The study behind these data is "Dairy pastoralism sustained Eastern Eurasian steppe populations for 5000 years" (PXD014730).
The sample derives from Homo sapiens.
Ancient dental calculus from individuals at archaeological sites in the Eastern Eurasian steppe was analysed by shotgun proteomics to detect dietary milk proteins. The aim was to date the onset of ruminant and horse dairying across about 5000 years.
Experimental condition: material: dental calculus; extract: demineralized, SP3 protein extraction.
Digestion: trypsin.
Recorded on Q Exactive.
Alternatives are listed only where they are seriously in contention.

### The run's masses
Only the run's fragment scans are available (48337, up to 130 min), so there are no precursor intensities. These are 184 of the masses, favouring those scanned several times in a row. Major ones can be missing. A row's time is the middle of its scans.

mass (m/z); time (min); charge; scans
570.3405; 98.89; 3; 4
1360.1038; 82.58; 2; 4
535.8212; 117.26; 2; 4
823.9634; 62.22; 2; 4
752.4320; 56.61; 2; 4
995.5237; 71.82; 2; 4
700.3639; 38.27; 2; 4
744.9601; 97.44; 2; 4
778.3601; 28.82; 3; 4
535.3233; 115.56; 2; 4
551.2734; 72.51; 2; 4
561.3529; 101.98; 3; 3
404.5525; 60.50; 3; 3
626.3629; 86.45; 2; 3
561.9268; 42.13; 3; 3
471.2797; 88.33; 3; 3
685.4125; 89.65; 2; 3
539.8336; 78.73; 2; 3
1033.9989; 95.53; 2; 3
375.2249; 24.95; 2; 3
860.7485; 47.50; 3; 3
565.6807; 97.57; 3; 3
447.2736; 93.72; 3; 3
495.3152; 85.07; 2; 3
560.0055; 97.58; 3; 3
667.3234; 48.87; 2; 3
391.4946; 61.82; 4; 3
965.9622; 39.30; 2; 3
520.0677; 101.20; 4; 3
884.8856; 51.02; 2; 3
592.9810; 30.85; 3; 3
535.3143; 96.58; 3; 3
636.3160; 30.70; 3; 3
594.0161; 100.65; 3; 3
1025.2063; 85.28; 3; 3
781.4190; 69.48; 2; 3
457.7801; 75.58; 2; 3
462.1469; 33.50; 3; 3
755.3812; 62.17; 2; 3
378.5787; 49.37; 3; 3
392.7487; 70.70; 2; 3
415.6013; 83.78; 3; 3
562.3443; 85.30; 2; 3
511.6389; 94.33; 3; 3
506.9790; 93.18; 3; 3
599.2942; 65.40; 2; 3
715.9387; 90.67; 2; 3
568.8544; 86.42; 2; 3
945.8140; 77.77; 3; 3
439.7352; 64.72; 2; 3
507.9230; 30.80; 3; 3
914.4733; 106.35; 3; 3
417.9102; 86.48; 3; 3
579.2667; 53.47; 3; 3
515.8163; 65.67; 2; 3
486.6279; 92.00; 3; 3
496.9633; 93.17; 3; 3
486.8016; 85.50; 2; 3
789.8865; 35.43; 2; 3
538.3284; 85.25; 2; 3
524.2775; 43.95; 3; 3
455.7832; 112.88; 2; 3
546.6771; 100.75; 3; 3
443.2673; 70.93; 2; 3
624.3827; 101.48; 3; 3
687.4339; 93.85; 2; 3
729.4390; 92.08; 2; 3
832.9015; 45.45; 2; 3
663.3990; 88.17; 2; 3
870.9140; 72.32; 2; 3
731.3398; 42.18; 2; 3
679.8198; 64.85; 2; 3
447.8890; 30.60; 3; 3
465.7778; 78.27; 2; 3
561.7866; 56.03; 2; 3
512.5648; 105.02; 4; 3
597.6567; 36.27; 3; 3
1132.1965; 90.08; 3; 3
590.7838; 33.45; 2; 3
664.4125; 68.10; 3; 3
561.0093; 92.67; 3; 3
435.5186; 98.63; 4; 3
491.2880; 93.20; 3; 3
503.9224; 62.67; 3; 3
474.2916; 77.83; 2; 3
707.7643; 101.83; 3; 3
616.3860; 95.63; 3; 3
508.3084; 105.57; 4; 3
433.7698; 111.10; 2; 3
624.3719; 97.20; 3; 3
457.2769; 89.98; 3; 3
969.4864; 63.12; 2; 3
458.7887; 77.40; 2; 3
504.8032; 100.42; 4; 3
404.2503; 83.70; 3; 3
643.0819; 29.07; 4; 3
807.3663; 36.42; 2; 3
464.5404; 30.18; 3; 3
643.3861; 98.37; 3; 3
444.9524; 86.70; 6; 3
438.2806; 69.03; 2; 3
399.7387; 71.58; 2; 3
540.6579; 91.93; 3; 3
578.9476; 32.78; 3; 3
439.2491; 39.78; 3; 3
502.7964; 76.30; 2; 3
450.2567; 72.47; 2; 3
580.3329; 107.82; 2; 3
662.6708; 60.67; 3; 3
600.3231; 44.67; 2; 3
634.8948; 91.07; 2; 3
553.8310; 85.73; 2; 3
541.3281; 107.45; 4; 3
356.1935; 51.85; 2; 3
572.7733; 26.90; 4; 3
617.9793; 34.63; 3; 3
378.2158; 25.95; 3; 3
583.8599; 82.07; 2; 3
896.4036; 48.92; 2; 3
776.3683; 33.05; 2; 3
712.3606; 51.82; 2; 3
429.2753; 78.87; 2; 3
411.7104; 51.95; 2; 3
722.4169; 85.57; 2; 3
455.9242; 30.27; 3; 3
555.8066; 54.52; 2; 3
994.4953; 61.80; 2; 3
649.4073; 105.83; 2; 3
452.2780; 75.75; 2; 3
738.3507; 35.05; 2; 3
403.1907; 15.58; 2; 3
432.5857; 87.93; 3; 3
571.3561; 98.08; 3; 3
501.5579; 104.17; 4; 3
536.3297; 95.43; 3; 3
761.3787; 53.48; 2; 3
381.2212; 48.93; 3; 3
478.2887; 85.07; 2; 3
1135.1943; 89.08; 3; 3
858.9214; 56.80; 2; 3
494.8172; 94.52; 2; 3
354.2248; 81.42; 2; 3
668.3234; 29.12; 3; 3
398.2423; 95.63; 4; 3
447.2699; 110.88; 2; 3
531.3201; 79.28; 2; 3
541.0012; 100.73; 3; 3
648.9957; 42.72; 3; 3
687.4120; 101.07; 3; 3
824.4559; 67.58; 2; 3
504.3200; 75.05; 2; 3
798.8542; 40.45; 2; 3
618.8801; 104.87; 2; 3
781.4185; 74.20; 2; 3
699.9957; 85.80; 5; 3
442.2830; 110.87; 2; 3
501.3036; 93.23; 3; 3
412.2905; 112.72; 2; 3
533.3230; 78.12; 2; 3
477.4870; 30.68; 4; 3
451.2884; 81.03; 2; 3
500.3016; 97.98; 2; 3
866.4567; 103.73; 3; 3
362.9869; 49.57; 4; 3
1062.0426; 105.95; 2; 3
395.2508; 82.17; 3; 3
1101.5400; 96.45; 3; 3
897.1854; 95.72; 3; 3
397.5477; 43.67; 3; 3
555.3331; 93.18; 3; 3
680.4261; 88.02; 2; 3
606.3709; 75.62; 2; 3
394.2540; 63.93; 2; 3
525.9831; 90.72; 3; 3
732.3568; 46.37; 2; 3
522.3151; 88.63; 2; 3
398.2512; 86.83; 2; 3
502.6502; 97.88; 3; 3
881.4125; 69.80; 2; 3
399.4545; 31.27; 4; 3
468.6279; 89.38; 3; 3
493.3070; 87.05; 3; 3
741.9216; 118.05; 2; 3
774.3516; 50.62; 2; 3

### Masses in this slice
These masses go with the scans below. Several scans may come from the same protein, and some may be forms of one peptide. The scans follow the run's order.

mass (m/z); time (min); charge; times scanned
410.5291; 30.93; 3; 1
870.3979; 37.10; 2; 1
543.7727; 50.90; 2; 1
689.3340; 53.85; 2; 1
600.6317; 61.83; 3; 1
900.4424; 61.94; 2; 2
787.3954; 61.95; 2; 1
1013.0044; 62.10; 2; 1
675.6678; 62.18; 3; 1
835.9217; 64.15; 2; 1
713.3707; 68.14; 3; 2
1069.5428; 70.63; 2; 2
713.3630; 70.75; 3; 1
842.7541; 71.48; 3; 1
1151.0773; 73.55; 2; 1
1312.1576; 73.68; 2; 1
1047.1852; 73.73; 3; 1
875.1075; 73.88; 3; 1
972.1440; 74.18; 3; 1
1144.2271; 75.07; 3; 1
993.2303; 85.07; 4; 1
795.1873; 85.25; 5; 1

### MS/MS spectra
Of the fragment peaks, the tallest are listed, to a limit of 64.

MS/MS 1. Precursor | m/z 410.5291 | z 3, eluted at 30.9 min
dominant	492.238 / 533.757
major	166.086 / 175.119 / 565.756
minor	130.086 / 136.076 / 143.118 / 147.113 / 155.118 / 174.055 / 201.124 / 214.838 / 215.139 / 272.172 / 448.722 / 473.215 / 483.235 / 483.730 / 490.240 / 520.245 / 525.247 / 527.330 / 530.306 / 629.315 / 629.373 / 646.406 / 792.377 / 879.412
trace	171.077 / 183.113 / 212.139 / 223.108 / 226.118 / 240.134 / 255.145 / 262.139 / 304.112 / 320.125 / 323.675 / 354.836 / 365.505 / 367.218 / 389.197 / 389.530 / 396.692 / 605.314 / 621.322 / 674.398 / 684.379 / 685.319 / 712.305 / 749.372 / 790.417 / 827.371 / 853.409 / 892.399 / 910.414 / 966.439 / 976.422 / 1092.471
Suggested sequence: VM(ox)SSYRW(diox)PR
How sure: 90%
Lower-ranked matches: nothing close
Protein: Alpha-amylase 1A (AMY1A, P0DUB6) (or a close relative)
Marked peaks: 175.12: y1, 272.17: y2, 490.24: y3, 323.68: y4^2, 448.72: y6^2, 492.24: y7^2, 565.76: y8^2, 255.15: y2-NH3, 473.22: y3-NH3, 629.32: y4-NH3, 792.38: y5-NH3, 396.69: y5-NH3^2, 879.41: y6-NH3, 966.44: y7-NH3, 483.24: y7-H2O^2, 533.76: y8-CH4SO^2, 183.11: b2-CH4SO, 389.20: parent-CH4SO^3, 136.08: Y immonium

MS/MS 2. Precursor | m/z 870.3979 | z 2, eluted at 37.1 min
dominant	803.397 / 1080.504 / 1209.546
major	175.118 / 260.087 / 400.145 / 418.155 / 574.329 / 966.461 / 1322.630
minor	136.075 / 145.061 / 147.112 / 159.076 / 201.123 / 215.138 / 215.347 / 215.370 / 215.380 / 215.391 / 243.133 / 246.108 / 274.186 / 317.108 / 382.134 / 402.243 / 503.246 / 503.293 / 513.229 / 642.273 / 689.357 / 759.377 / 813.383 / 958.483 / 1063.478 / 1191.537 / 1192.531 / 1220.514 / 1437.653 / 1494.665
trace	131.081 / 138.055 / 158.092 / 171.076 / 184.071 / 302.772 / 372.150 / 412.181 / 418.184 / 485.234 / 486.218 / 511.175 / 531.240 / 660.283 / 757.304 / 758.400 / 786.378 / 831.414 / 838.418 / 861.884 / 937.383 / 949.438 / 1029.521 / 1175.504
Suggested sequence: TGSGDIENYNDATQVR
How sure: 99%
Lower-ranked matches: nothing close
Protein: Alpha-amylase 1A (AMY1A, P0DUB6) (or a close relative)
Marked peaks: 175.12: y1, 274.19: y2, 402.24: y3, 503.29: y4, 574.33: y5, 689.36: y6, 803.40: y7, 966.46: y8, 1080.50: y9, 1209.55: y10, 1322.63: y11, 1437.65: y12, 1494.67: y13, 159.08: b2, 246.11: b3, 418.16: b5, 531.24: b6, 660.28: b7, 937.38: b9, 158.09: y1-NH3, 786.38: y7-NH3, 949.44: y8-NH3, 1063.48: y9-NH3, 1191.54: y10-H2O, 400.15: b5-H2O, 513.23: b6-H2O, 642.27: b7-H2O, 757.30: b8-NH3, 131.08: a2, 503.25: a6, 861.88: parent-NH3^2, 145.06: int GS, 215.14: int IE-CO, 243.13: int IE, 260.09: int SGD, 317.11: int GSGD, 136.08: Y immonium, 1192.53: y10-H2O 13C

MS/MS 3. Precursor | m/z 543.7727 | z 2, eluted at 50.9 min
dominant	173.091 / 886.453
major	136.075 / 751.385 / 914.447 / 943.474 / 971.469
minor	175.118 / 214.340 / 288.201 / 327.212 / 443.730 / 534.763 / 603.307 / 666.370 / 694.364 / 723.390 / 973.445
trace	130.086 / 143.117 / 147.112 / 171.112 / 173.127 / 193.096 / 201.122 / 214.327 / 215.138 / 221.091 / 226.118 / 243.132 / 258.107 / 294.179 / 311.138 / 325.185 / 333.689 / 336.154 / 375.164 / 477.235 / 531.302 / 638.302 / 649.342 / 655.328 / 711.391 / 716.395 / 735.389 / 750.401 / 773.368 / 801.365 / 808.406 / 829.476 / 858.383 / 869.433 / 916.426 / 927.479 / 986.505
Suggested sequence: IGRFGYGYGP
How sure: 99%
Lower-ranked matches: nothing close
Protein: Statherin (STATH, P02808)
Marked peaks: 173.09: y2, 336.15: y3, 916.43: y8, 973.45: y9, 171.11: b2, 327.21: b3, 531.30: b5, 694.36: b6, 751.39: b7, 914.45: b8, 971.47: b9, 375.16: y4-H2O, 477.24: b9-H2O^2, 143.12: a2, 666.37: a6, 723.39: a7, 886.45: a8, 943.47: a9, 534.76: parent-H2O^2, 193.10: int GY-CO, 221.09: int GY, 136.08: Y immonium

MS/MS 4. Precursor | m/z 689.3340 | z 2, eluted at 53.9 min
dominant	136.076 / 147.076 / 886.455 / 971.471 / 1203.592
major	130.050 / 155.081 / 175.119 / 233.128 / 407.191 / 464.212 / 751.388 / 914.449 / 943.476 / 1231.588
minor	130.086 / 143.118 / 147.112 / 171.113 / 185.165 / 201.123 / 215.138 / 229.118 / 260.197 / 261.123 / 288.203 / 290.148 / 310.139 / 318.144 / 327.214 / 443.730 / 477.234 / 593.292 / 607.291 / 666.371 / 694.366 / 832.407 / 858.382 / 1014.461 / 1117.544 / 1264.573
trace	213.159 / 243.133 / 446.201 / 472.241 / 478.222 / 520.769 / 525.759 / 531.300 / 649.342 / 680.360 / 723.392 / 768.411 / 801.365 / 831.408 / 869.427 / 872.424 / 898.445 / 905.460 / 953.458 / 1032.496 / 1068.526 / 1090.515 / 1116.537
Relative to scan 3, this peptide measures about 291.12 Da heavier. Shared peaks include that scan's b2, b3, b5, b6, b7, b8 and b9. Moved by the same mass: that scan's y2 to 464.21 (y4 here), y9 to 1264.57 (y11 here).
Suggested sequence: IGRFGYGYGPYQ
How sure: 99%
Lower-ranked matches: nothing close
Protein: Statherin (STATH, P02808)
Marked peaks: 147.08: y1, 310.14: y2, 407.19: y3, 464.21: y4, 1264.57: y11, 171.11: b2, 327.21: b3, 531.30: b5, 694.37: b6, 751.39: b7, 914.45: b8, 971.47: b9, 1068.53: b10, 1231.59: b11, 130.05: y1-NH3, 446.20: y4-H2O, 953.46: b9-H2O, 477.23: b9-H2O^2, 525.76: b10-H2O^2, 607.29: b11-H2O^2, 143.12: a2, 666.37: a6, 723.39: a7, 886.46: a8, 943.48: a9, 1203.59: a11, 155.08: int GP, 233.13: int PY-CO, 261.12: int PY, 318.14: int YGP, 136.08: Y immonium

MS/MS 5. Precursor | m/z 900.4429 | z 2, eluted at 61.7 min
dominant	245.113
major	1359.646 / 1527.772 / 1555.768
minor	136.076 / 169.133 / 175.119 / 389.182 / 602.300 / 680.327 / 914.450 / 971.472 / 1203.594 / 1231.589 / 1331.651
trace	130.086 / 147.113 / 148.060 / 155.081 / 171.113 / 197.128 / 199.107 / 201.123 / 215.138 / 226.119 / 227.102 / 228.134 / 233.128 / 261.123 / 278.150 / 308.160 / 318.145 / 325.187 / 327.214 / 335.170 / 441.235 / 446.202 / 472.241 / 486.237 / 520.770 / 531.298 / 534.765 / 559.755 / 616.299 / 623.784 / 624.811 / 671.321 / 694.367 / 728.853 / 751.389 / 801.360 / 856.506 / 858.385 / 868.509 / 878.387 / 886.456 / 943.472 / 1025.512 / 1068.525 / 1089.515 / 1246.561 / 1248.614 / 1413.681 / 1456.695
Relative to scan 4, the neutral mass is about 422.22 Da heavier. Recurring here: scan 4's b3, b5, b6, b7, b8, b9, b10 and b11.
Suggested sequence: IGRFGYGYGPYQPVPE
How sure: 99%
Lower-ranked matches: nothing close
Protein: Statherin (STATH, P02808)
Marked peaks: 148.06: y1, 245.11: y2, 441.24: y4, 171.11: b2, 327.21: b3, 531.30: b5, 694.37: b6, 751.39: b7, 914.45: b8, 971.47: b9, 486.24: b9^2, 1068.53: b10, 534.77: b10^2, 1231.59: b11, 616.30: b11^2, 1359.65: b12, 680.33: b12^2, 1456.70: b13, 728.85: b13^2, 1555.77: b14, 227.10: y2-H2O, 671.32: b12-H2O^2, 886.46: a8, 943.47: a9, 1203.59: a11, 1331.65: a12, 1527.77: a14, 155.08: int GP, 169.13: int PV-CO, 197.13: int PV, 226.12: int QP, 233.13: int PY-CO, 261.12: int PY, 318.15: int YGP, 325.19: int QPV, 389.18: int PYQ, 446.20: int GPYQ, 136.08: Y immonium

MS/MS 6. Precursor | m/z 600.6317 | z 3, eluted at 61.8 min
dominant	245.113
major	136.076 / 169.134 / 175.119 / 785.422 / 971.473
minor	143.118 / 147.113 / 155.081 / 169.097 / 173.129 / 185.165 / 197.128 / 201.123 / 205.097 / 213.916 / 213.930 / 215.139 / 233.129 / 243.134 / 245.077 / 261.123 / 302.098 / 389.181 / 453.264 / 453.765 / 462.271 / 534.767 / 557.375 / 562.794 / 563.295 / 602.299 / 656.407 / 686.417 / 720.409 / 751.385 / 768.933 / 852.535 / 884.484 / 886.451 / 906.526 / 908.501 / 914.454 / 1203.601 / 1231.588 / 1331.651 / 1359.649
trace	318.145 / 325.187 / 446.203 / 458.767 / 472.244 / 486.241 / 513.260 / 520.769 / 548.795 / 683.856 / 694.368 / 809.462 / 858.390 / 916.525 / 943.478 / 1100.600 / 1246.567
Same neutral mass as scan 5, in a different charge state and at about the same time. Shared peaks include scan 5's b7, b8, b9, b9^2, b10^2, b11, b12 and y2.
Suggested sequence: IGRFGYGYGPYQPVPE
How sure: 99%
Lower-ranked matches: nothing close
Protein: Statherin (STATH, P02808)
Marked peaks: 245.11: y2, 694.37: b6, 751.39: b7, 914.45: b8, 971.47: b9, 486.24: b9^2, 534.77: b10^2, 1231.59: b11, 1359.65: b12, 143.12: a2, 886.45: a8, 943.48: a9, 1203.60: a11, 1331.65: a12, 318.15: int YGP, 325.19: int QPV, 389.18: int PYQ, 446.20: int GPYQ, 136.08: Y immonium

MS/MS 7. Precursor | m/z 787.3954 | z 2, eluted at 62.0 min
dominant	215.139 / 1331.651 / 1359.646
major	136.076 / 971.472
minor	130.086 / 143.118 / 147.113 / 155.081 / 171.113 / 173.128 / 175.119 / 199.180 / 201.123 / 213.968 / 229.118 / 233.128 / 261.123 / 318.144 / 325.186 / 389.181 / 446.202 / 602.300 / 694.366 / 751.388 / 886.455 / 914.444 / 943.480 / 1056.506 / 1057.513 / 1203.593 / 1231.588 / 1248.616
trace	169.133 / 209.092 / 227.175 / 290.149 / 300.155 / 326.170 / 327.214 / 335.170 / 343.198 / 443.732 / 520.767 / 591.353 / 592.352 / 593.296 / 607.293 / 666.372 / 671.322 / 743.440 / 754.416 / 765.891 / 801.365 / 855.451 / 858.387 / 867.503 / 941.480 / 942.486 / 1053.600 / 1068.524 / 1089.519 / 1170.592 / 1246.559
Compared with scan 4, this peptide measures about 196.12 Da heavier. Shared peaks include scan 4's b2, b3, b6, b7, b8, b9, b10 and b11. Moved by the same mass: that scan's y1 to 343.20 (y3 here).
Suggested sequence: IGRFGYGYGPYQPV
How sure: 99%
Lower-ranked matches: nothing close
Protein: Statherin (STATH, P02808)
Marked peaks: 215.14: y2, 343.20: y3, 171.11: b2, 327.21: b3, 694.37: b6, 751.39: b7, 914.44: b8, 971.47: b9, 1068.52: b10, 1231.59: b11, 1359.65: b12, 325.19: y3-H2O, 326.17: y3-NH3, 607.29: b11-H2O^2, 671.32: b12-H2O^2, 143.12: a2, 666.37: a6, 886.46: a8, 943.48: a9, 1203.59: a11, 1331.65: a12, 155.08: int GP, 233.13: int PY-CO, 261.12: int PY, 318.14: int YGP, 389.18: int PYQ, 446.20: int GPYQ, 136.08: Y immonium

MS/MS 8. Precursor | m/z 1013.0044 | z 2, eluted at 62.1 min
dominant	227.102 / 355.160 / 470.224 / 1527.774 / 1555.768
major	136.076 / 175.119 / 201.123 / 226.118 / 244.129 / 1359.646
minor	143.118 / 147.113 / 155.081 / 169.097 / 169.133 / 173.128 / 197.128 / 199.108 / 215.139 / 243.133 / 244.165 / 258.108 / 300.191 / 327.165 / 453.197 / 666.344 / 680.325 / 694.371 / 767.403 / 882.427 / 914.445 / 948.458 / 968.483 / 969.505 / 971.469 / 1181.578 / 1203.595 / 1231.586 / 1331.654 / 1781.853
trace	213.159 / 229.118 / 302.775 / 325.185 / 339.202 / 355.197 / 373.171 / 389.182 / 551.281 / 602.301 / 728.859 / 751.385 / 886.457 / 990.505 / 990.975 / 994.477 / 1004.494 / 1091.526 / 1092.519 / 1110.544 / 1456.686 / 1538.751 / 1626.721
Compared with scan 6, the neutral mass is about 225.12 Da heavier. The peaks in common include that scan's b6, b7, b8, b9, b11 and b12. Shifted by that mass: scan 6's y2 to 470.22 (y4 here).
Suggested sequence: IGRFGYGYGPYQPVPEQP
How sure: 99%
Lower-ranked matches: nothing close
Protein: Statherin (STATH, P02808)
Marked peaks: 244.13: y2, 373.17: y3, 470.22: y4, 666.34: y6, 694.37: b6, 751.39: b7, 914.45: b8, 971.47: b9, 1231.59: b11, 1359.65: b12, 680.33: b12^2, 1456.69: b13, 728.86: b13^2, 1555.77: b14, 1781.85: b16, 226.12: y2-H2O, 227.10: y2-NH3, 355.16: y3-H2O, 453.20: y4-NH3, 551.28: y5-H2O, 1538.75: b14-NH3, 882.43: b16-H2O^2, 143.12: a2, 886.46: a8, 1203.60: a11, 1331.65: a12, 1527.77: a14, 155.08: int GP, 169.13: int PV-CO, 197.13: int PV, 258.11: int EQ, 325.19: int QPV, 389.18: int PYQ, 136.08: Y immonium

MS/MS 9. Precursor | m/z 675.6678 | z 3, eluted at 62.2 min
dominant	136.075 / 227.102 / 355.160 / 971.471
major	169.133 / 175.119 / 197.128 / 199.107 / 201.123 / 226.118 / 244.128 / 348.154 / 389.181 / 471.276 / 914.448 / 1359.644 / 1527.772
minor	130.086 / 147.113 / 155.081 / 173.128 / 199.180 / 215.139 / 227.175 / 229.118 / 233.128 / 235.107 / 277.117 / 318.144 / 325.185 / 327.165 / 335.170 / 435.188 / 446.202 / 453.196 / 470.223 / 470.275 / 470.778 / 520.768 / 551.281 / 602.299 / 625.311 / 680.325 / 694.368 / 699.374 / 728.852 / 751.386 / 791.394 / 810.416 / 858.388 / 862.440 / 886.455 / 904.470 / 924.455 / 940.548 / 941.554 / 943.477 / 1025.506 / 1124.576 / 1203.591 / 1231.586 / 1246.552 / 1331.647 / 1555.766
The same neutral mass as scan 8, at another charge and at about the same time. Shared peaks include scan 8's b9, b11, b12, b12^2, b13^2, b14, y2 and y4.
Suggested sequence: IGRFGYGYGPYQPVPEQP
How sure: 99%
Lower-ranked matches: nothing close
Protein: Statherin (STATH, P02808)
Marked peaks: 244.13: y2, 470.22: y4, 694.37: b6, 751.39: b7, 914.45: b8, 971.47: b9, 1231.59: b11, 1359.64: b12, 680.33: b12^2, 728.85: b13^2, 1555.77: b14, 226.12: y2-H2O, 227.10: y2-NH3, 355.16: y3-H2O, 453.20: y4-NH3, 551.28: y5-H2O, 886.46: a8, 943.48: a9, 1203.59: a11, 1331.65: a12, 1527.77: a14, 155.08: int GP, 169.13: int PV-CO, 197.13: int PV, 318.14: int YGP, 325.19: int QPV, 389.18: int PYQ, 446.20: int GPYQ, 136.08: Y immonium

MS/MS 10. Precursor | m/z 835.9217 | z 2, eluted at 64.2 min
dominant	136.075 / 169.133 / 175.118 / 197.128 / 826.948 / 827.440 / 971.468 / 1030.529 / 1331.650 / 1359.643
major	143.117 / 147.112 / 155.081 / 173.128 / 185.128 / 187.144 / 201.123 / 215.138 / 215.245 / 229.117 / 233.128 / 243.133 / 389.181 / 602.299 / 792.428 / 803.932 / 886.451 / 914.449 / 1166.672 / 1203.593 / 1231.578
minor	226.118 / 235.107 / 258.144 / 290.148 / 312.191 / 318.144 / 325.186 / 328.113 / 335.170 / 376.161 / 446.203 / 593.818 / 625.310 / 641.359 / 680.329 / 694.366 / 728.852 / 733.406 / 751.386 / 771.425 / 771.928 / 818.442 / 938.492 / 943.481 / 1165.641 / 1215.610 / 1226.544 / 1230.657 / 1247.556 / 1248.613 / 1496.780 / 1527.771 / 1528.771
Compared with scan 7, the neutral mass is about 97.05 Da heavier. The peaks in common include scan 7's b6, b7, b8, b9, b11 and b12. Shifted by that mass: scan 7's y2 to 312.19 (y3 here).
Suggested sequence: IGRFGYGYGPYQPVP
How sure: 99%
Lower-ranked matches: nothing close
Protein: Statherin (STATH, P02808)
Marked peaks: 215.14: y2, 312.19: y3, 694.37: b6, 751.39: b7, 914.45: b8, 971.47: b9, 1231.58: b11, 1359.64: b12, 680.33: b12^2, 728.85: b13^2, 197.13: y2-H2O, 143.12: a2, 886.45: a8, 943.48: a9, 1203.59: a11, 1331.65: a12, 318.14: int YGP, 325.19: int QPV, 389.18: int PYQ, 446.20: int GPYQ, 136.08: Y immonium

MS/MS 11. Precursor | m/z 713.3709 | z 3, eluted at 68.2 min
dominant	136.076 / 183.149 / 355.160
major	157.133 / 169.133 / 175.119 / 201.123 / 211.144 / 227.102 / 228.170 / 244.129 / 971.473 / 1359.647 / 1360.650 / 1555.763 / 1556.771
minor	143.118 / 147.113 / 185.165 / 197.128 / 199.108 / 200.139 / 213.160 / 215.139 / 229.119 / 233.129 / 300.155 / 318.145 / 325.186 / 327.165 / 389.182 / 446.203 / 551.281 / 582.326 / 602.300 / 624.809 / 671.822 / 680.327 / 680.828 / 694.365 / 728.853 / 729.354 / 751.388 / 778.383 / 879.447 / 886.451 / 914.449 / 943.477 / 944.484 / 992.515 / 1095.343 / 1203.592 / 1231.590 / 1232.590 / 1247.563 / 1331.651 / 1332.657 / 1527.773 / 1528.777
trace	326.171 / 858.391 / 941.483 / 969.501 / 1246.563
Against scan 8, the neutral mass is about 113.10 Da heavier. Shared peaks include scan 8's b7, b8, b9, b11, b12, b12^2, b13^2 and b14.
Suggested sequence: IGRFGYGYGPYQPVPEQPL
How sure: 80%
Lower-ranked matches: other 20%
Protein: Statherin (STATH, P02808), if the peptide is right
Marked peaks: 694.37: b6, 751.39: b7, 914.45: b8, 971.47: b9, 1231.59: b11, 1359.65: b12, 680.33: b12^2, 728.85: b13^2, 1555.76: b14, 778.38: b14^2, 211.14: y2-H2O, 143.12: a2, 886.45: a8, 943.48: a9, 1203.59: a11, 1331.65: a12, 1527.77: a14, 318.15: int YGP, 325.19: int QPV, 326.17: int VPE, 355.16: int PEQ, 389.18: int PYQ, 446.20: int GPYQ, 551.28: int PVPEQ, 136.08: Y immonium, 680.83: b12^2 13C, 729.35: b13^2 13C, 944.48: a9 13C, 1232.59: b11 13C, 1332.66: a12 13C, 1360.65: b12 13C, 1528.78: a14 13C, 1556.77: b14 13C

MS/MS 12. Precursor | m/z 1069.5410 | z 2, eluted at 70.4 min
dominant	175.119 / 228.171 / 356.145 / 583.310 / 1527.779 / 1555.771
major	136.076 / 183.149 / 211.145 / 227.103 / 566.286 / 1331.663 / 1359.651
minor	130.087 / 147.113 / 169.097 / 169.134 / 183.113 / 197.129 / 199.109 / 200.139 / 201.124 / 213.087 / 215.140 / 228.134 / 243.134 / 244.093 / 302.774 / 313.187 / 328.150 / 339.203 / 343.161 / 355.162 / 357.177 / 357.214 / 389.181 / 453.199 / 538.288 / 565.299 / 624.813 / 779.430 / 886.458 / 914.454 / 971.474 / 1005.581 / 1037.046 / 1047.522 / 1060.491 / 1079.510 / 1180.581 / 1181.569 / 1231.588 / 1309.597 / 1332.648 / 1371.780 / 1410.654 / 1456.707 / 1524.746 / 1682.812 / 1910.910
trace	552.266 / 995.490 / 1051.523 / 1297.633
Against scan 8, this peptide measures about 113.07 Da heavier. Recurring here: scan 8's b8, b9, b11, b12, b13 and b14. Shifted by that mass: scan 8's y4 to 583.31 (y5 here), y6 to 779.43 (y7 here).
Suggested sequence: IGRFGYGYGPYQPVPEQPL
How sure: 90%
Lower-ranked matches: nothing close
Protein: Statherin (STATH, P02808)
Marked peaks: 357.21: y3, 583.31: y5, 779.43: y7, 914.45: b8, 971.47: b9, 1231.59: b11, 1359.65: b12, 1456.71: b13, 1555.77: b14, 211.15: y2-H2O, 339.20: y3-H2O, 565.30: y5-H2O, 566.29: y5-NH3, 886.46: a8, 1331.66: a12, 1527.78: a14, 355.16: int PEQ, 389.18: int PYQ, 136.08: Y immonium

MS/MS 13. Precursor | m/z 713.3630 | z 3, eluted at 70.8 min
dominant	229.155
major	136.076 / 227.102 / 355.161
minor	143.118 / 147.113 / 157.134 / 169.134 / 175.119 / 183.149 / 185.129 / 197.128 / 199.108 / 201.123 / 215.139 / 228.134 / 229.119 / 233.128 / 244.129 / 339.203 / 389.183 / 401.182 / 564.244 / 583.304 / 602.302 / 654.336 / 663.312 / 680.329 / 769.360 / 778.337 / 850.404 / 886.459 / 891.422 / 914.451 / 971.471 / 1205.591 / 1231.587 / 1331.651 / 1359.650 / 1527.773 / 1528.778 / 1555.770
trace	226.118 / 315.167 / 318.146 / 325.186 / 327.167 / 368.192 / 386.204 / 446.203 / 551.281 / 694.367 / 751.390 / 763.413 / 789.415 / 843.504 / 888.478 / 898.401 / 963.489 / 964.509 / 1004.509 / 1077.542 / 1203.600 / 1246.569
Same neutral mass as scan 12, at another charge and at about the same time. Shared peaks include scan 12's b8, b9, b11, b12, b14 and y5.
Suggested sequence: IGRFGYGYGPYQPVPEQPL
How sure: 99%
Lower-ranked matches: nothing close
Protein: Statherin (STATH, P02808)
Marked peaks: 229.16: y2, 583.30: y5, 694.37: b6, 751.39: b7, 914.45: b8, 971.47: b9, 1231.59: b11, 1359.65: b12, 680.33: b12^2, 1555.77: b14, 339.20: y3-H2O, 143.12: a2, 886.46: a8, 1203.60: a11, 1331.65: a12, 1527.77: a14, 318.15: int YGP, 325.19: int QPV, 355.16: int PEQ, 389.18: int PYQ, 446.20: int GPYQ, 551.28: int PVPEQ, 136.08: Y immonium, 1528.78: a14 13C

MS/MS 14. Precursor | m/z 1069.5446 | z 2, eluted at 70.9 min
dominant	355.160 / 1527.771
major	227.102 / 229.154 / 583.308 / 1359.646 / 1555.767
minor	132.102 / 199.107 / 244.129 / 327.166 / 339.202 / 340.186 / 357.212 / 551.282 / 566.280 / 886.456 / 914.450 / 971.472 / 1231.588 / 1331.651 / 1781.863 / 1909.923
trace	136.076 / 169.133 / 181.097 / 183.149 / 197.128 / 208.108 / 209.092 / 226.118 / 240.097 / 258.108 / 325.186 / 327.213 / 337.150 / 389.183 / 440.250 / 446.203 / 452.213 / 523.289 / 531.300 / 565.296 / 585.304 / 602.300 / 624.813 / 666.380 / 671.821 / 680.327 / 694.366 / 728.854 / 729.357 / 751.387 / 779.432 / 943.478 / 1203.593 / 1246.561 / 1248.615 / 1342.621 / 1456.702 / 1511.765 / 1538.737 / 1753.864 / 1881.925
Same precursor as scan 12. Shared peaks include that scan's b9, b11, b12, b13, b14, y3, y5 and y7.
Suggested sequence: IGRFGYGYGPYQPVPEQPL
How sure: 99%
Lower-ranked matches: nothing close
Protein: Statherin (STATH, P02808)
Marked peaks: 132.10: y1, 229.15: y2, 357.21: y3, 583.31: y5, 779.43: y7, 327.21: b3, 531.30: b5, 694.37: b6, 751.39: b7, 914.45: b8, 971.47: b9, 1231.59: b11, 1359.65: b12, 680.33: b12^2, 1456.70: b13, 728.85: b13^2, 1555.77: b14, 1781.86: b16, 1909.92: b17, 339.20: y3-H2O, 340.19: y3-NH3, 565.30: y5-H2O, 566.28: y5-NH3, 1342.62: b12-NH3, 1538.74: b14-NH3, 886.46: a8, 943.48: a9, 1203.59: a11, 1331.65: a12, 1527.77: a14, 1753.86: a16, 1881.93: a17, 169.13: int PV-CO, 197.13: int PV, 199.11: int PE-CO, 209.09: int PE-H2O, 226.12: int QP, 227.10: int PE, 240.10: int EQ-H2O, 258.11: int EQ, 325.19: int QPV, 337.15: int PEQ-H2O, 355.16: int PEQ, 389.18: int PYQ, 446.20: int GPYQ, 452.21: int PEQP, 551.28: int PVPEQ, 585.30: int PYQPV, 136.08: Y immonium, 729.36: b13^2 13C

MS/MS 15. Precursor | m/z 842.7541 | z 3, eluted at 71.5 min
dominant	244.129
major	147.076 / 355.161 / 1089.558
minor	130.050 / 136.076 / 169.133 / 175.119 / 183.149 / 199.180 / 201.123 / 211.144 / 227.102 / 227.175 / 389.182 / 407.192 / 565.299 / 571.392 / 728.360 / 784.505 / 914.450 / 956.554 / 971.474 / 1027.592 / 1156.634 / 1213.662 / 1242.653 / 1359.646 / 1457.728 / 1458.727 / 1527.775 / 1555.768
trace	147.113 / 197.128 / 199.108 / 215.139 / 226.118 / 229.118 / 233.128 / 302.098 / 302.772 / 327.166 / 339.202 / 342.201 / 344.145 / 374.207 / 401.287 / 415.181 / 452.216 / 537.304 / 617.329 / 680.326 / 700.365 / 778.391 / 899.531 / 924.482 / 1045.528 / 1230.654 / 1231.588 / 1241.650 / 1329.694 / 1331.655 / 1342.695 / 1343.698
Relative to scan 14, the neutral mass is about 388.17 Da heavier. Recurring here: scan 14's b8, b9, b11, b12, b12^2 and b14. Shifted by that mass: that scan's y2 to 617.33 (y5 here).
Suggested sequence: IGRFGYGYGPYQPVPEQPLYPQ
How sure: 90%
Lower-ranked matches: nothing close
Protein: Statherin (STATH, P02808)
Marked peaks: 147.08: y1, 244.13: y2, 407.19: y3, 617.33: y5, 1458.73: y12, 914.45: b8, 971.47: b9, 1231.59: b11, 1359.65: b12, 680.33: b12^2, 1555.77: b14, 778.39: b14^2, 130.05: y1-NH3, 226.12: y2-H2O, 227.10: y2-NH3, 389.18: y3-H2O, 728.36: y6-NH3, 1331.66: a12, 1527.78: a14, 169.13: int PV-CO, 183.15: int PL-CO, 197.13: int PV, 211.14: int PL, 339.20: int QPL, 355.16: int PEQ, 374.21: int PLY, 452.22: int PEQP, 565.30: int PEQPL, 136.08: Y immonium

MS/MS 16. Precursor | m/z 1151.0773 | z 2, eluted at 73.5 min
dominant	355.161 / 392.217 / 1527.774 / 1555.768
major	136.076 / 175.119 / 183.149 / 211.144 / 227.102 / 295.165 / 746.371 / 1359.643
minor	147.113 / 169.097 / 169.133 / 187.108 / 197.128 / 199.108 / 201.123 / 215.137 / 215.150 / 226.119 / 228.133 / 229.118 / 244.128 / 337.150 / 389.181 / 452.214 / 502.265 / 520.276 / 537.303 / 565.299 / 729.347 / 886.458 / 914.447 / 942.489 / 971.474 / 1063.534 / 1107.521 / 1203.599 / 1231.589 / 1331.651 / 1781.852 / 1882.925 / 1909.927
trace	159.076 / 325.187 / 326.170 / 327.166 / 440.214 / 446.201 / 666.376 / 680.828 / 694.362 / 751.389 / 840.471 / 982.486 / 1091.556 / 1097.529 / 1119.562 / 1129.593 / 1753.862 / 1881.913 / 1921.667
Against scan 14, the neutral mass is about 163.07 Da heavier. Recurring here: scan 14's b7, b8, b9, b11, b12, b14, b16 and b17. Shifted by that mass: scan 14's y1 to 295.17 (y2 here), y2 to 392.22 (y3 here), y3 to 520.28 (y4 here), y5 to 746.37 (y6 here), y7 to 942.49 (y8 here).
Suggested sequence: IGRFGYGYGPYQPVPEQPLY
How sure: 99%
Lower-ranked matches: nothing close
Protein: Statherin (STATH, P02808)
Marked peaks: 295.17: y2, 392.22: y3, 520.28: y4, 746.37: y6, 942.49: y8, 694.36: b6, 751.39: b7, 914.45: b8, 971.47: b9, 1231.59: b11, 1359.64: b12, 1555.77: b14, 1781.85: b16, 1909.93: b17, 502.27: y4-H2O, 729.35: y6-NH3, 666.38: a6, 886.46: a8, 1203.60: a11, 1331.65: a12, 1527.77: a14, 1753.86: a16, 325.19: int QPV, 326.17: int VPE, 337.15: int PEQ-H2O, 355.16: int PEQ, 389.18: int PYQ, 446.20: int GPYQ, 452.21: int PEQP, 565.30: int PEQPL, 136.08: Y immonium

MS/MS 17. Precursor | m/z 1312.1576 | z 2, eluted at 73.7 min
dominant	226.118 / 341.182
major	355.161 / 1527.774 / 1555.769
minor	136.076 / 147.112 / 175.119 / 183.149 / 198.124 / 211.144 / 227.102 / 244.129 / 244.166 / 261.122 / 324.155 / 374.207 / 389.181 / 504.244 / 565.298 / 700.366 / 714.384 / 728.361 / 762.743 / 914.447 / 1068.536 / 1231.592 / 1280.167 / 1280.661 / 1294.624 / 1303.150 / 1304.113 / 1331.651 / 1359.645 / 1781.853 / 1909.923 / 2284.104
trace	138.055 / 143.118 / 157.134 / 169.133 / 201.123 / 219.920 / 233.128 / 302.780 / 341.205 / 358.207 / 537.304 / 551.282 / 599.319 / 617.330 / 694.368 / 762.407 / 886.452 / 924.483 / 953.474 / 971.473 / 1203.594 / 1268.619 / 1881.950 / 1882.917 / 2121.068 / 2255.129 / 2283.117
Compared with scan 15, this peptide measures about 97.06 Da heavier. Shared peaks include that scan's b8, b9, b11, b12 and b14. Moved by the same mass: scan 15's y1 to 244.13 (y2 here), y2 to 341.18 (y3 here), y3 to 504.24 (y4 here), y5 to 714.38 (y6 here).
Suggested sequence: IGRFGYGYGPYQPVPEQPLYPQP
How sure: 99%
Lower-ranked matches: nothing close
Protein: Statherin (STATH, P02808)
Marked peaks: 244.13: y2, 341.18: y3, 504.24: y4, 617.33: y5, 714.38: y6, 694.37: b6, 914.45: b8, 971.47: b9, 1068.54: b10, 1231.59: b11, 1359.65: b12, 1555.77: b14, 1781.85: b16, 1909.92: b17, 2283.12: b20, 226.12: y2-H2O, 227.10: y2-NH3, 324.16: y3-NH3, 953.47: b9-H2O, 143.12: a2, 886.45: a8, 1203.59: a11, 1331.65: a12, 1527.77: a14, 2255.13: a20, 1303.15: parent-H2O^2, 355.16: int PEQ, 374.21: int PLY, 389.18: int PYQ, 551.28: int PVPEQ, 565.30: int PEQPL, 599.32: int PLYPQ, 728.36: int PEQPLY, 136.08: Y immonium

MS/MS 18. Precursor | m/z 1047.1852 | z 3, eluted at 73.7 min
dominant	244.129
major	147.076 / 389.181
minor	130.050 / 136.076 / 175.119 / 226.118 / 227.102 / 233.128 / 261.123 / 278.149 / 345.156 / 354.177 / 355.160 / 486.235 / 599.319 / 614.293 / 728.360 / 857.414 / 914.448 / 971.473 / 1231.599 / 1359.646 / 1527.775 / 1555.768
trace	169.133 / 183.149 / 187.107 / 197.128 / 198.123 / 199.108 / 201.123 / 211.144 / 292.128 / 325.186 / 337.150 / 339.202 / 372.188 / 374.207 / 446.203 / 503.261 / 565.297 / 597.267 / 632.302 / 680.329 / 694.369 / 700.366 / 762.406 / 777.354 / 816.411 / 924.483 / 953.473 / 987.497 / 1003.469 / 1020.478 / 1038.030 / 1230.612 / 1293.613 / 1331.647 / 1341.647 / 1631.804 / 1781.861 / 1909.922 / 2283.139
Relative to scan 17, this peptide measures about 516.23 Da heavier. Shared peaks include that scan's b8, b9, b11, b12, b14, b16, b17 and b20. Shifted by that mass: scan 17's y3 to 857.41 (y7 here), y4 to 1020.48 (y8 here), y6 to 1230.61 (y10 here).
Suggested sequence: IGRFGYGYGPYQPVPEQPLYPQPYQPQ
How sure: 99%
Lower-ranked matches: nothing close
Protein: Statherin (STATH, P02808)
Marked peaks: 147.08: y1, 244.13: y2, 372.19: y3, 632.30: y5, 857.41: y7, 1020.48: y8, 1230.61: y10, 694.37: b6, 914.45: b8, 971.47: b9, 486.24: b9^2, 1231.60: b11, 1359.65: b12, 680.33: b12^2, 1555.77: b14, 1781.86: b16, 1909.92: b17, 2283.14: b20, 130.05: y1-NH3, 226.12: y2-H2O, 227.10: y2-NH3, 354.18: y3-H2O, 355.16: y3-NH3, 1341.65: b12-H2O, 1331.65: a12, 1527.78: a14, 169.13: int PV-CO, 183.15: int PL-CO, 197.13: int PV, 211.14: int PL, 233.13: int PY-CO, 261.12: int PY, 292.13: int YQ, 325.19: int QPV, 339.20: int QPL, 374.21: int PLY, 389.18: int PYQ, 446.20: int GPYQ, 565.30: int PEQPL, 599.32: int PLYPQ, 614.29: int PQPYQ, 728.36: int PEQPLY, 136.08: Y immonium

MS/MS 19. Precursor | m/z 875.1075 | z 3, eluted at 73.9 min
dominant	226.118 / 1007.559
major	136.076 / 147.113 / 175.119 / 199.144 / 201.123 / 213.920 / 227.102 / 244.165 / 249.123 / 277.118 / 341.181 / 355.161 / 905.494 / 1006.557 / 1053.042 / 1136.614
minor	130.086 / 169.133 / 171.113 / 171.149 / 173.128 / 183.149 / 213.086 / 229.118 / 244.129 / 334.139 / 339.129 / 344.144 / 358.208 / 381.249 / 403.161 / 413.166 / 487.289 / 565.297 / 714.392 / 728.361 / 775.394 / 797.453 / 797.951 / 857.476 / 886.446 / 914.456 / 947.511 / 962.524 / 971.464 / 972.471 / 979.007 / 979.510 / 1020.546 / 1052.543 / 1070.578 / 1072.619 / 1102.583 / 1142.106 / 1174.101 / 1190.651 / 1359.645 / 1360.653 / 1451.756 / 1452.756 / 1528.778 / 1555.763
Same neutral mass as scan 17, in a different charge state and at about the same time. The peaks in common include that scan's b8, b9, b12, b14, y2, y3 and y6.
Suggested sequence: IGRFGYGYGPYQPVPEQPLYPQP
How sure: 90%
Lower-ranked matches: nothing close
Protein: Statherin (STATH, P02808)
Marked peaks: 244.13: y2, 341.18: y3, 714.39: y6, 171.11: b2, 914.46: b8, 971.46: b9, 1359.65: b12, 1555.76: b14, 226.12: y2-H2O, 227.10: y2-NH3, 136.08: Y immonium, 972.47: b9 13C, 1360.65: b12 13C

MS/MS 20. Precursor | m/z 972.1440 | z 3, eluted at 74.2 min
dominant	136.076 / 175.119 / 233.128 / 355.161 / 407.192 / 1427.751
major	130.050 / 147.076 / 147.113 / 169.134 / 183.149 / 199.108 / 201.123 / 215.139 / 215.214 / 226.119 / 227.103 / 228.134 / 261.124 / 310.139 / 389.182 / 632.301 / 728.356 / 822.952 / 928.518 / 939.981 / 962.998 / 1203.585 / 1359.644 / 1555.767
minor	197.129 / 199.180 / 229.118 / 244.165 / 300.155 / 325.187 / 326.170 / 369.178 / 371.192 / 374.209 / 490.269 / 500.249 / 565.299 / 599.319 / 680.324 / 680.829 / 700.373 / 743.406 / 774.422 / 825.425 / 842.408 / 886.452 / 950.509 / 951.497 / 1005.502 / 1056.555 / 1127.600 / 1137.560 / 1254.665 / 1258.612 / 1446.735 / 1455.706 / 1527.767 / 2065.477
Relative to scan 18, the neutral mass is about 225.12 Da lighter. Recurring here: that scan's b12, b12^2, b14 and y1. Moved by the same mass: scan 18's y7 to 632.30 (y5 here), y10 to 1005.50 (y8 here).
Suggested sequence: IGRFGYGYGPYQPVPEQPLYPQPYQ
How sure: 90%
Lower-ranked matches: nothing close
Protein: Statherin (STATH, P02808)
Marked peaks: 147.08: y1, 310.14: y2, 407.19: y3, 632.30: y5, 1005.50: y8, 1359.64: b12, 680.32: b12^2, 1555.77: b14, 130.05: y1-NH3, 389.18: y3-H2O, 1527.77: a14, 325.19: int QPV, 326.17: int VPE, 355.16: int PEQ, 374.21: int PLY, 565.30: int PEQPL, 599.32: int PLYPQ, 728.36: int PEQPLY, 136.08: Y immonium, 680.83: b12^2 13C

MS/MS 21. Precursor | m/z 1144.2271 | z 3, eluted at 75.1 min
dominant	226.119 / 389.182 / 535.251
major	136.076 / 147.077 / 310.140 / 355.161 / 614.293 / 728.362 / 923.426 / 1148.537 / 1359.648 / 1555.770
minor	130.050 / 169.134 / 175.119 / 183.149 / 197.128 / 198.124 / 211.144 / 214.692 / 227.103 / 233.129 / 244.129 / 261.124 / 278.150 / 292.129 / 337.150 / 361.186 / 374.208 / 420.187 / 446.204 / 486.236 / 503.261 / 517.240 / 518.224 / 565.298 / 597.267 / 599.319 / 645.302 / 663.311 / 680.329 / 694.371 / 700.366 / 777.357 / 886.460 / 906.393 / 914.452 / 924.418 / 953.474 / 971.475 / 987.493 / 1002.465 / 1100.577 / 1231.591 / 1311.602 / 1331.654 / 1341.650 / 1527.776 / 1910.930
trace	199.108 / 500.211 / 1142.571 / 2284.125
Compared with scan 18, this peptide measures about 291.13 Da heavier. Recurring here: that scan's b8, b9, b9^2, b11, b12, b12^2, b14 and y1. Shifted by that mass: that scan's y2 to 535.25 (y4 here), y3 to 663.31 (y5 here), y5 to 923.43 (y7 here), y7 to 1148.54 (y9 here), y8 to 1311.60 (y10 here).
Suggested sequence: IGRFGYGYGPYQPVPEQPLYPQPYQPQYQ
How sure: 90%
Lower-ranked matches: nothing close
Protein: Statherin (STATH, P02808)
Marked peaks: 147.08: y1, 310.14: y2, 535.25: y4, 663.31: y5, 923.43: y7, 1148.54: y9, 1311.60: y10, 694.37: b6, 914.45: b8, 971.48: b9, 486.24: b9^2, 1231.59: b11, 1359.65: b12, 680.33: b12^2, 1555.77: b14, 130.05: y1-NH3, 292.13: y2-H2O, 420.19: y3-H2O, 517.24: y4-H2O, 518.22: y4-NH3, 906.39: y7-NH3, 1341.65: b12-H2O, 886.46: a8, 1331.65: a12, 1527.78: a14, 169.13: int PV-CO, 183.15: int PL-CO, 197.13: int PV, 198.12: int QP-CO, 199.11: int PE-CO, 211.14: int PL, 226.12: int QP, 227.10: int PE, 233.13: int PY-CO, 261.12: int PY, 337.15: int PEQ-H2O, 355.16: int PEQ, 374.21: int PLY, 389.18: int PYQ, 446.20: int GPYQ, 565.30: int PEQPL, 599.32: int PLYPQ, 614.29: int PQPYQ, 728.36: int PEQPLY, 777.36: int PYQPQY, 136.08: Y immonium

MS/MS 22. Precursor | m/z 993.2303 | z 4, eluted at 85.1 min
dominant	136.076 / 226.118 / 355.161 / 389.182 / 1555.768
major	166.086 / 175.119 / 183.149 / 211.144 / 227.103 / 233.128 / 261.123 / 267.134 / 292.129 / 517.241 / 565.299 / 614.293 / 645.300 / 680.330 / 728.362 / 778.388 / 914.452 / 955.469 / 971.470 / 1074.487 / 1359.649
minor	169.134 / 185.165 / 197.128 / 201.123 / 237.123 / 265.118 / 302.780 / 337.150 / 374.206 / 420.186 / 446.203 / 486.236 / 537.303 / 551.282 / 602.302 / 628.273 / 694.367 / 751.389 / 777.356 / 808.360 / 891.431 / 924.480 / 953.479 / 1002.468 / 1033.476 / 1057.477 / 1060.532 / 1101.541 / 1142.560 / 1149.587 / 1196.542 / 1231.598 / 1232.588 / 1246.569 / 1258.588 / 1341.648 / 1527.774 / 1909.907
Against scan 21, this peptide measures about 539.23 Da heavier. Recurring here: that scan's b6, b8, b9, b9^2, b11, b12, b12^2 and b14. Shifted by that mass: scan 21's y4 to 1074.49 (y8 here).
Suggested sequence: IGRFGYGYGPYQPVPEQPLYPQPYQPQYQQYTF
How sure: 90%
Lower-ranked matches: nothing close
Protein: Statherin (STATH, P02808)
Marked peaks: 166.09: y1, 267.13: y2, 1074.49: y8, 694.37: b6, 751.39: b7, 914.45: b8, 971.47: b9, 486.24: b9^2, 1231.60: b11, 1359.65: b12, 680.33: b12^2, 1555.77: b14, 778.39: b14^2, 891.43: b16^2, 1909.91: b17, 955.47: b17^2, 1060.53: b19^2, 1341.65: b12-H2O, 1527.77: a14, 337.15: int PEQ-H2O, 355.16: int PEQ, 374.21: int PLY, 389.18: int PYQ, 420.19: int QYQ, 446.20: int GPYQ, 517.24: int QPYQ, 551.28: int PVPEQ, 565.30: int PEQPL, 614.29: int PQPYQ, 645.30: int PQYQQ, 728.36: int PEQPLY, 777.36: int PYQPQY, 808.36: int PQYQQY, 136.08: Y immonium

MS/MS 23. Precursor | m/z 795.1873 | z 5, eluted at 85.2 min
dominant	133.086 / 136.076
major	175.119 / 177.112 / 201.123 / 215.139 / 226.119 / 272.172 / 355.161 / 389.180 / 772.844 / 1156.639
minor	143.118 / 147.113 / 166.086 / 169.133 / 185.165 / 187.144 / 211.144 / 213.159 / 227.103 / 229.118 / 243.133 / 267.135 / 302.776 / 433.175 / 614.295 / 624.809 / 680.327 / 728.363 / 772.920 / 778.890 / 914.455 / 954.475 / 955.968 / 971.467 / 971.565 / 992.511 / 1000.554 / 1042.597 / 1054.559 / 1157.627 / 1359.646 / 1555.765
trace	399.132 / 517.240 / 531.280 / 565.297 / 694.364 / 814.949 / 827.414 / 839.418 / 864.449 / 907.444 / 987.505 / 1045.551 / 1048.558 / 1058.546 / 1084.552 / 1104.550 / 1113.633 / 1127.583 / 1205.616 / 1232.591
Suggested sequence: IGRFGYGYGPYQPVPEQPLYPQPYQPQYQQYTF picked at isotope +2
How sure: 55%
Lower-ranked matches: other 45%
Protein: Statherin (STATH, P02808), if the peptide is right
Marked peaks: 166.09: y1, 267.14: y2, 694.36: b6, 914.46: b8, 971.47: b9, 1359.65: b12, 680.33: b12^2, 1555.77: b14, 143.12: a2, 136.08: Y immonium

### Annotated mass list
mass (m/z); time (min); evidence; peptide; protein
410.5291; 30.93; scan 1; VM(ox)SSYRW(diox)PR; AMY1A (or a close relative)
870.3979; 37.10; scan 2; TGSGDIENYNDATQVR; AMY1A (or a close relative)
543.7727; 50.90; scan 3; IGRFGYGYGP; STATH
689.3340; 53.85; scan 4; IGRFGYGYGPYQ; STATH
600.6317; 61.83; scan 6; IGRFGYGYGPYQPVPE; STATH
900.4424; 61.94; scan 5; IGRFGYGYGPYQPVPE; STATH
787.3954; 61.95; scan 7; IGRFGYGYGPYQPV; STATH
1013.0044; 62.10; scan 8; IGRFGYGYGPYQPVPEQP; STATH
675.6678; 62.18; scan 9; IGRFGYGYGPYQPVPEQP; STATH
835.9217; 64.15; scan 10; IGRFGYGYGPYQPVP; STATH
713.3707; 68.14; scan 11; IGRFGYGYGPYQPVPEQPL (uncertain); STATH, if the peptide is right
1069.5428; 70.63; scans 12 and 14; IGRFGYGYGPYQPVPEQPL; STATH
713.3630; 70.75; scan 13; IGRFGYGYGPYQPVPEQPL; STATH
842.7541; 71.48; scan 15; IGRFGYGYGPYQPVPEQPLYPQ; STATH
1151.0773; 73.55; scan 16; IGRFGYGYGPYQPVPEQPLY; STATH
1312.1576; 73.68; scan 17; IGRFGYGYGPYQPVPEQPLYPQP; STATH
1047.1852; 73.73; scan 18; IGRFGYGYGPYQPVPEQPLYPQPYQPQ; STATH
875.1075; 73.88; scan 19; IGRFGYGYGPYQPVPEQPLYPQP; STATH
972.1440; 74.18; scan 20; IGRFGYGYGPYQPVPEQPLYPQPYQ; STATH
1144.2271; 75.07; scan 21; IGRFGYGYGPYQPVPEQPLYPQPYQPQYQ; STATH
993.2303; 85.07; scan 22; IGRFGYGYGPYQPVPEQPLYPQPYQPQYQQYTF; STATH
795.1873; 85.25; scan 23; IGRFGYGYGPYQPVPEQPLYPQPYQPQYQQYTF picked at isotope +2 (uncertain); STATH, if the peptide is right

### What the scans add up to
- Scans 1 and 2: 2 peptides of Alpha-amylase 1A (AMY1A, P0DUB6). These scans cover residues 158-173 and 353-361 of its 511 residues. Each could also come from a close relative.
- Scans 3, 4, 5, 6, 7, 8, 9, 10, 12, 13, 14, 15, 16, 17, 18, 19, 20, 21 and 22: 14 peptides of Statherin (STATH, P02808). These scans cover residues 30-62 of its 62 residues. Scans 11 and 23 may belong here too.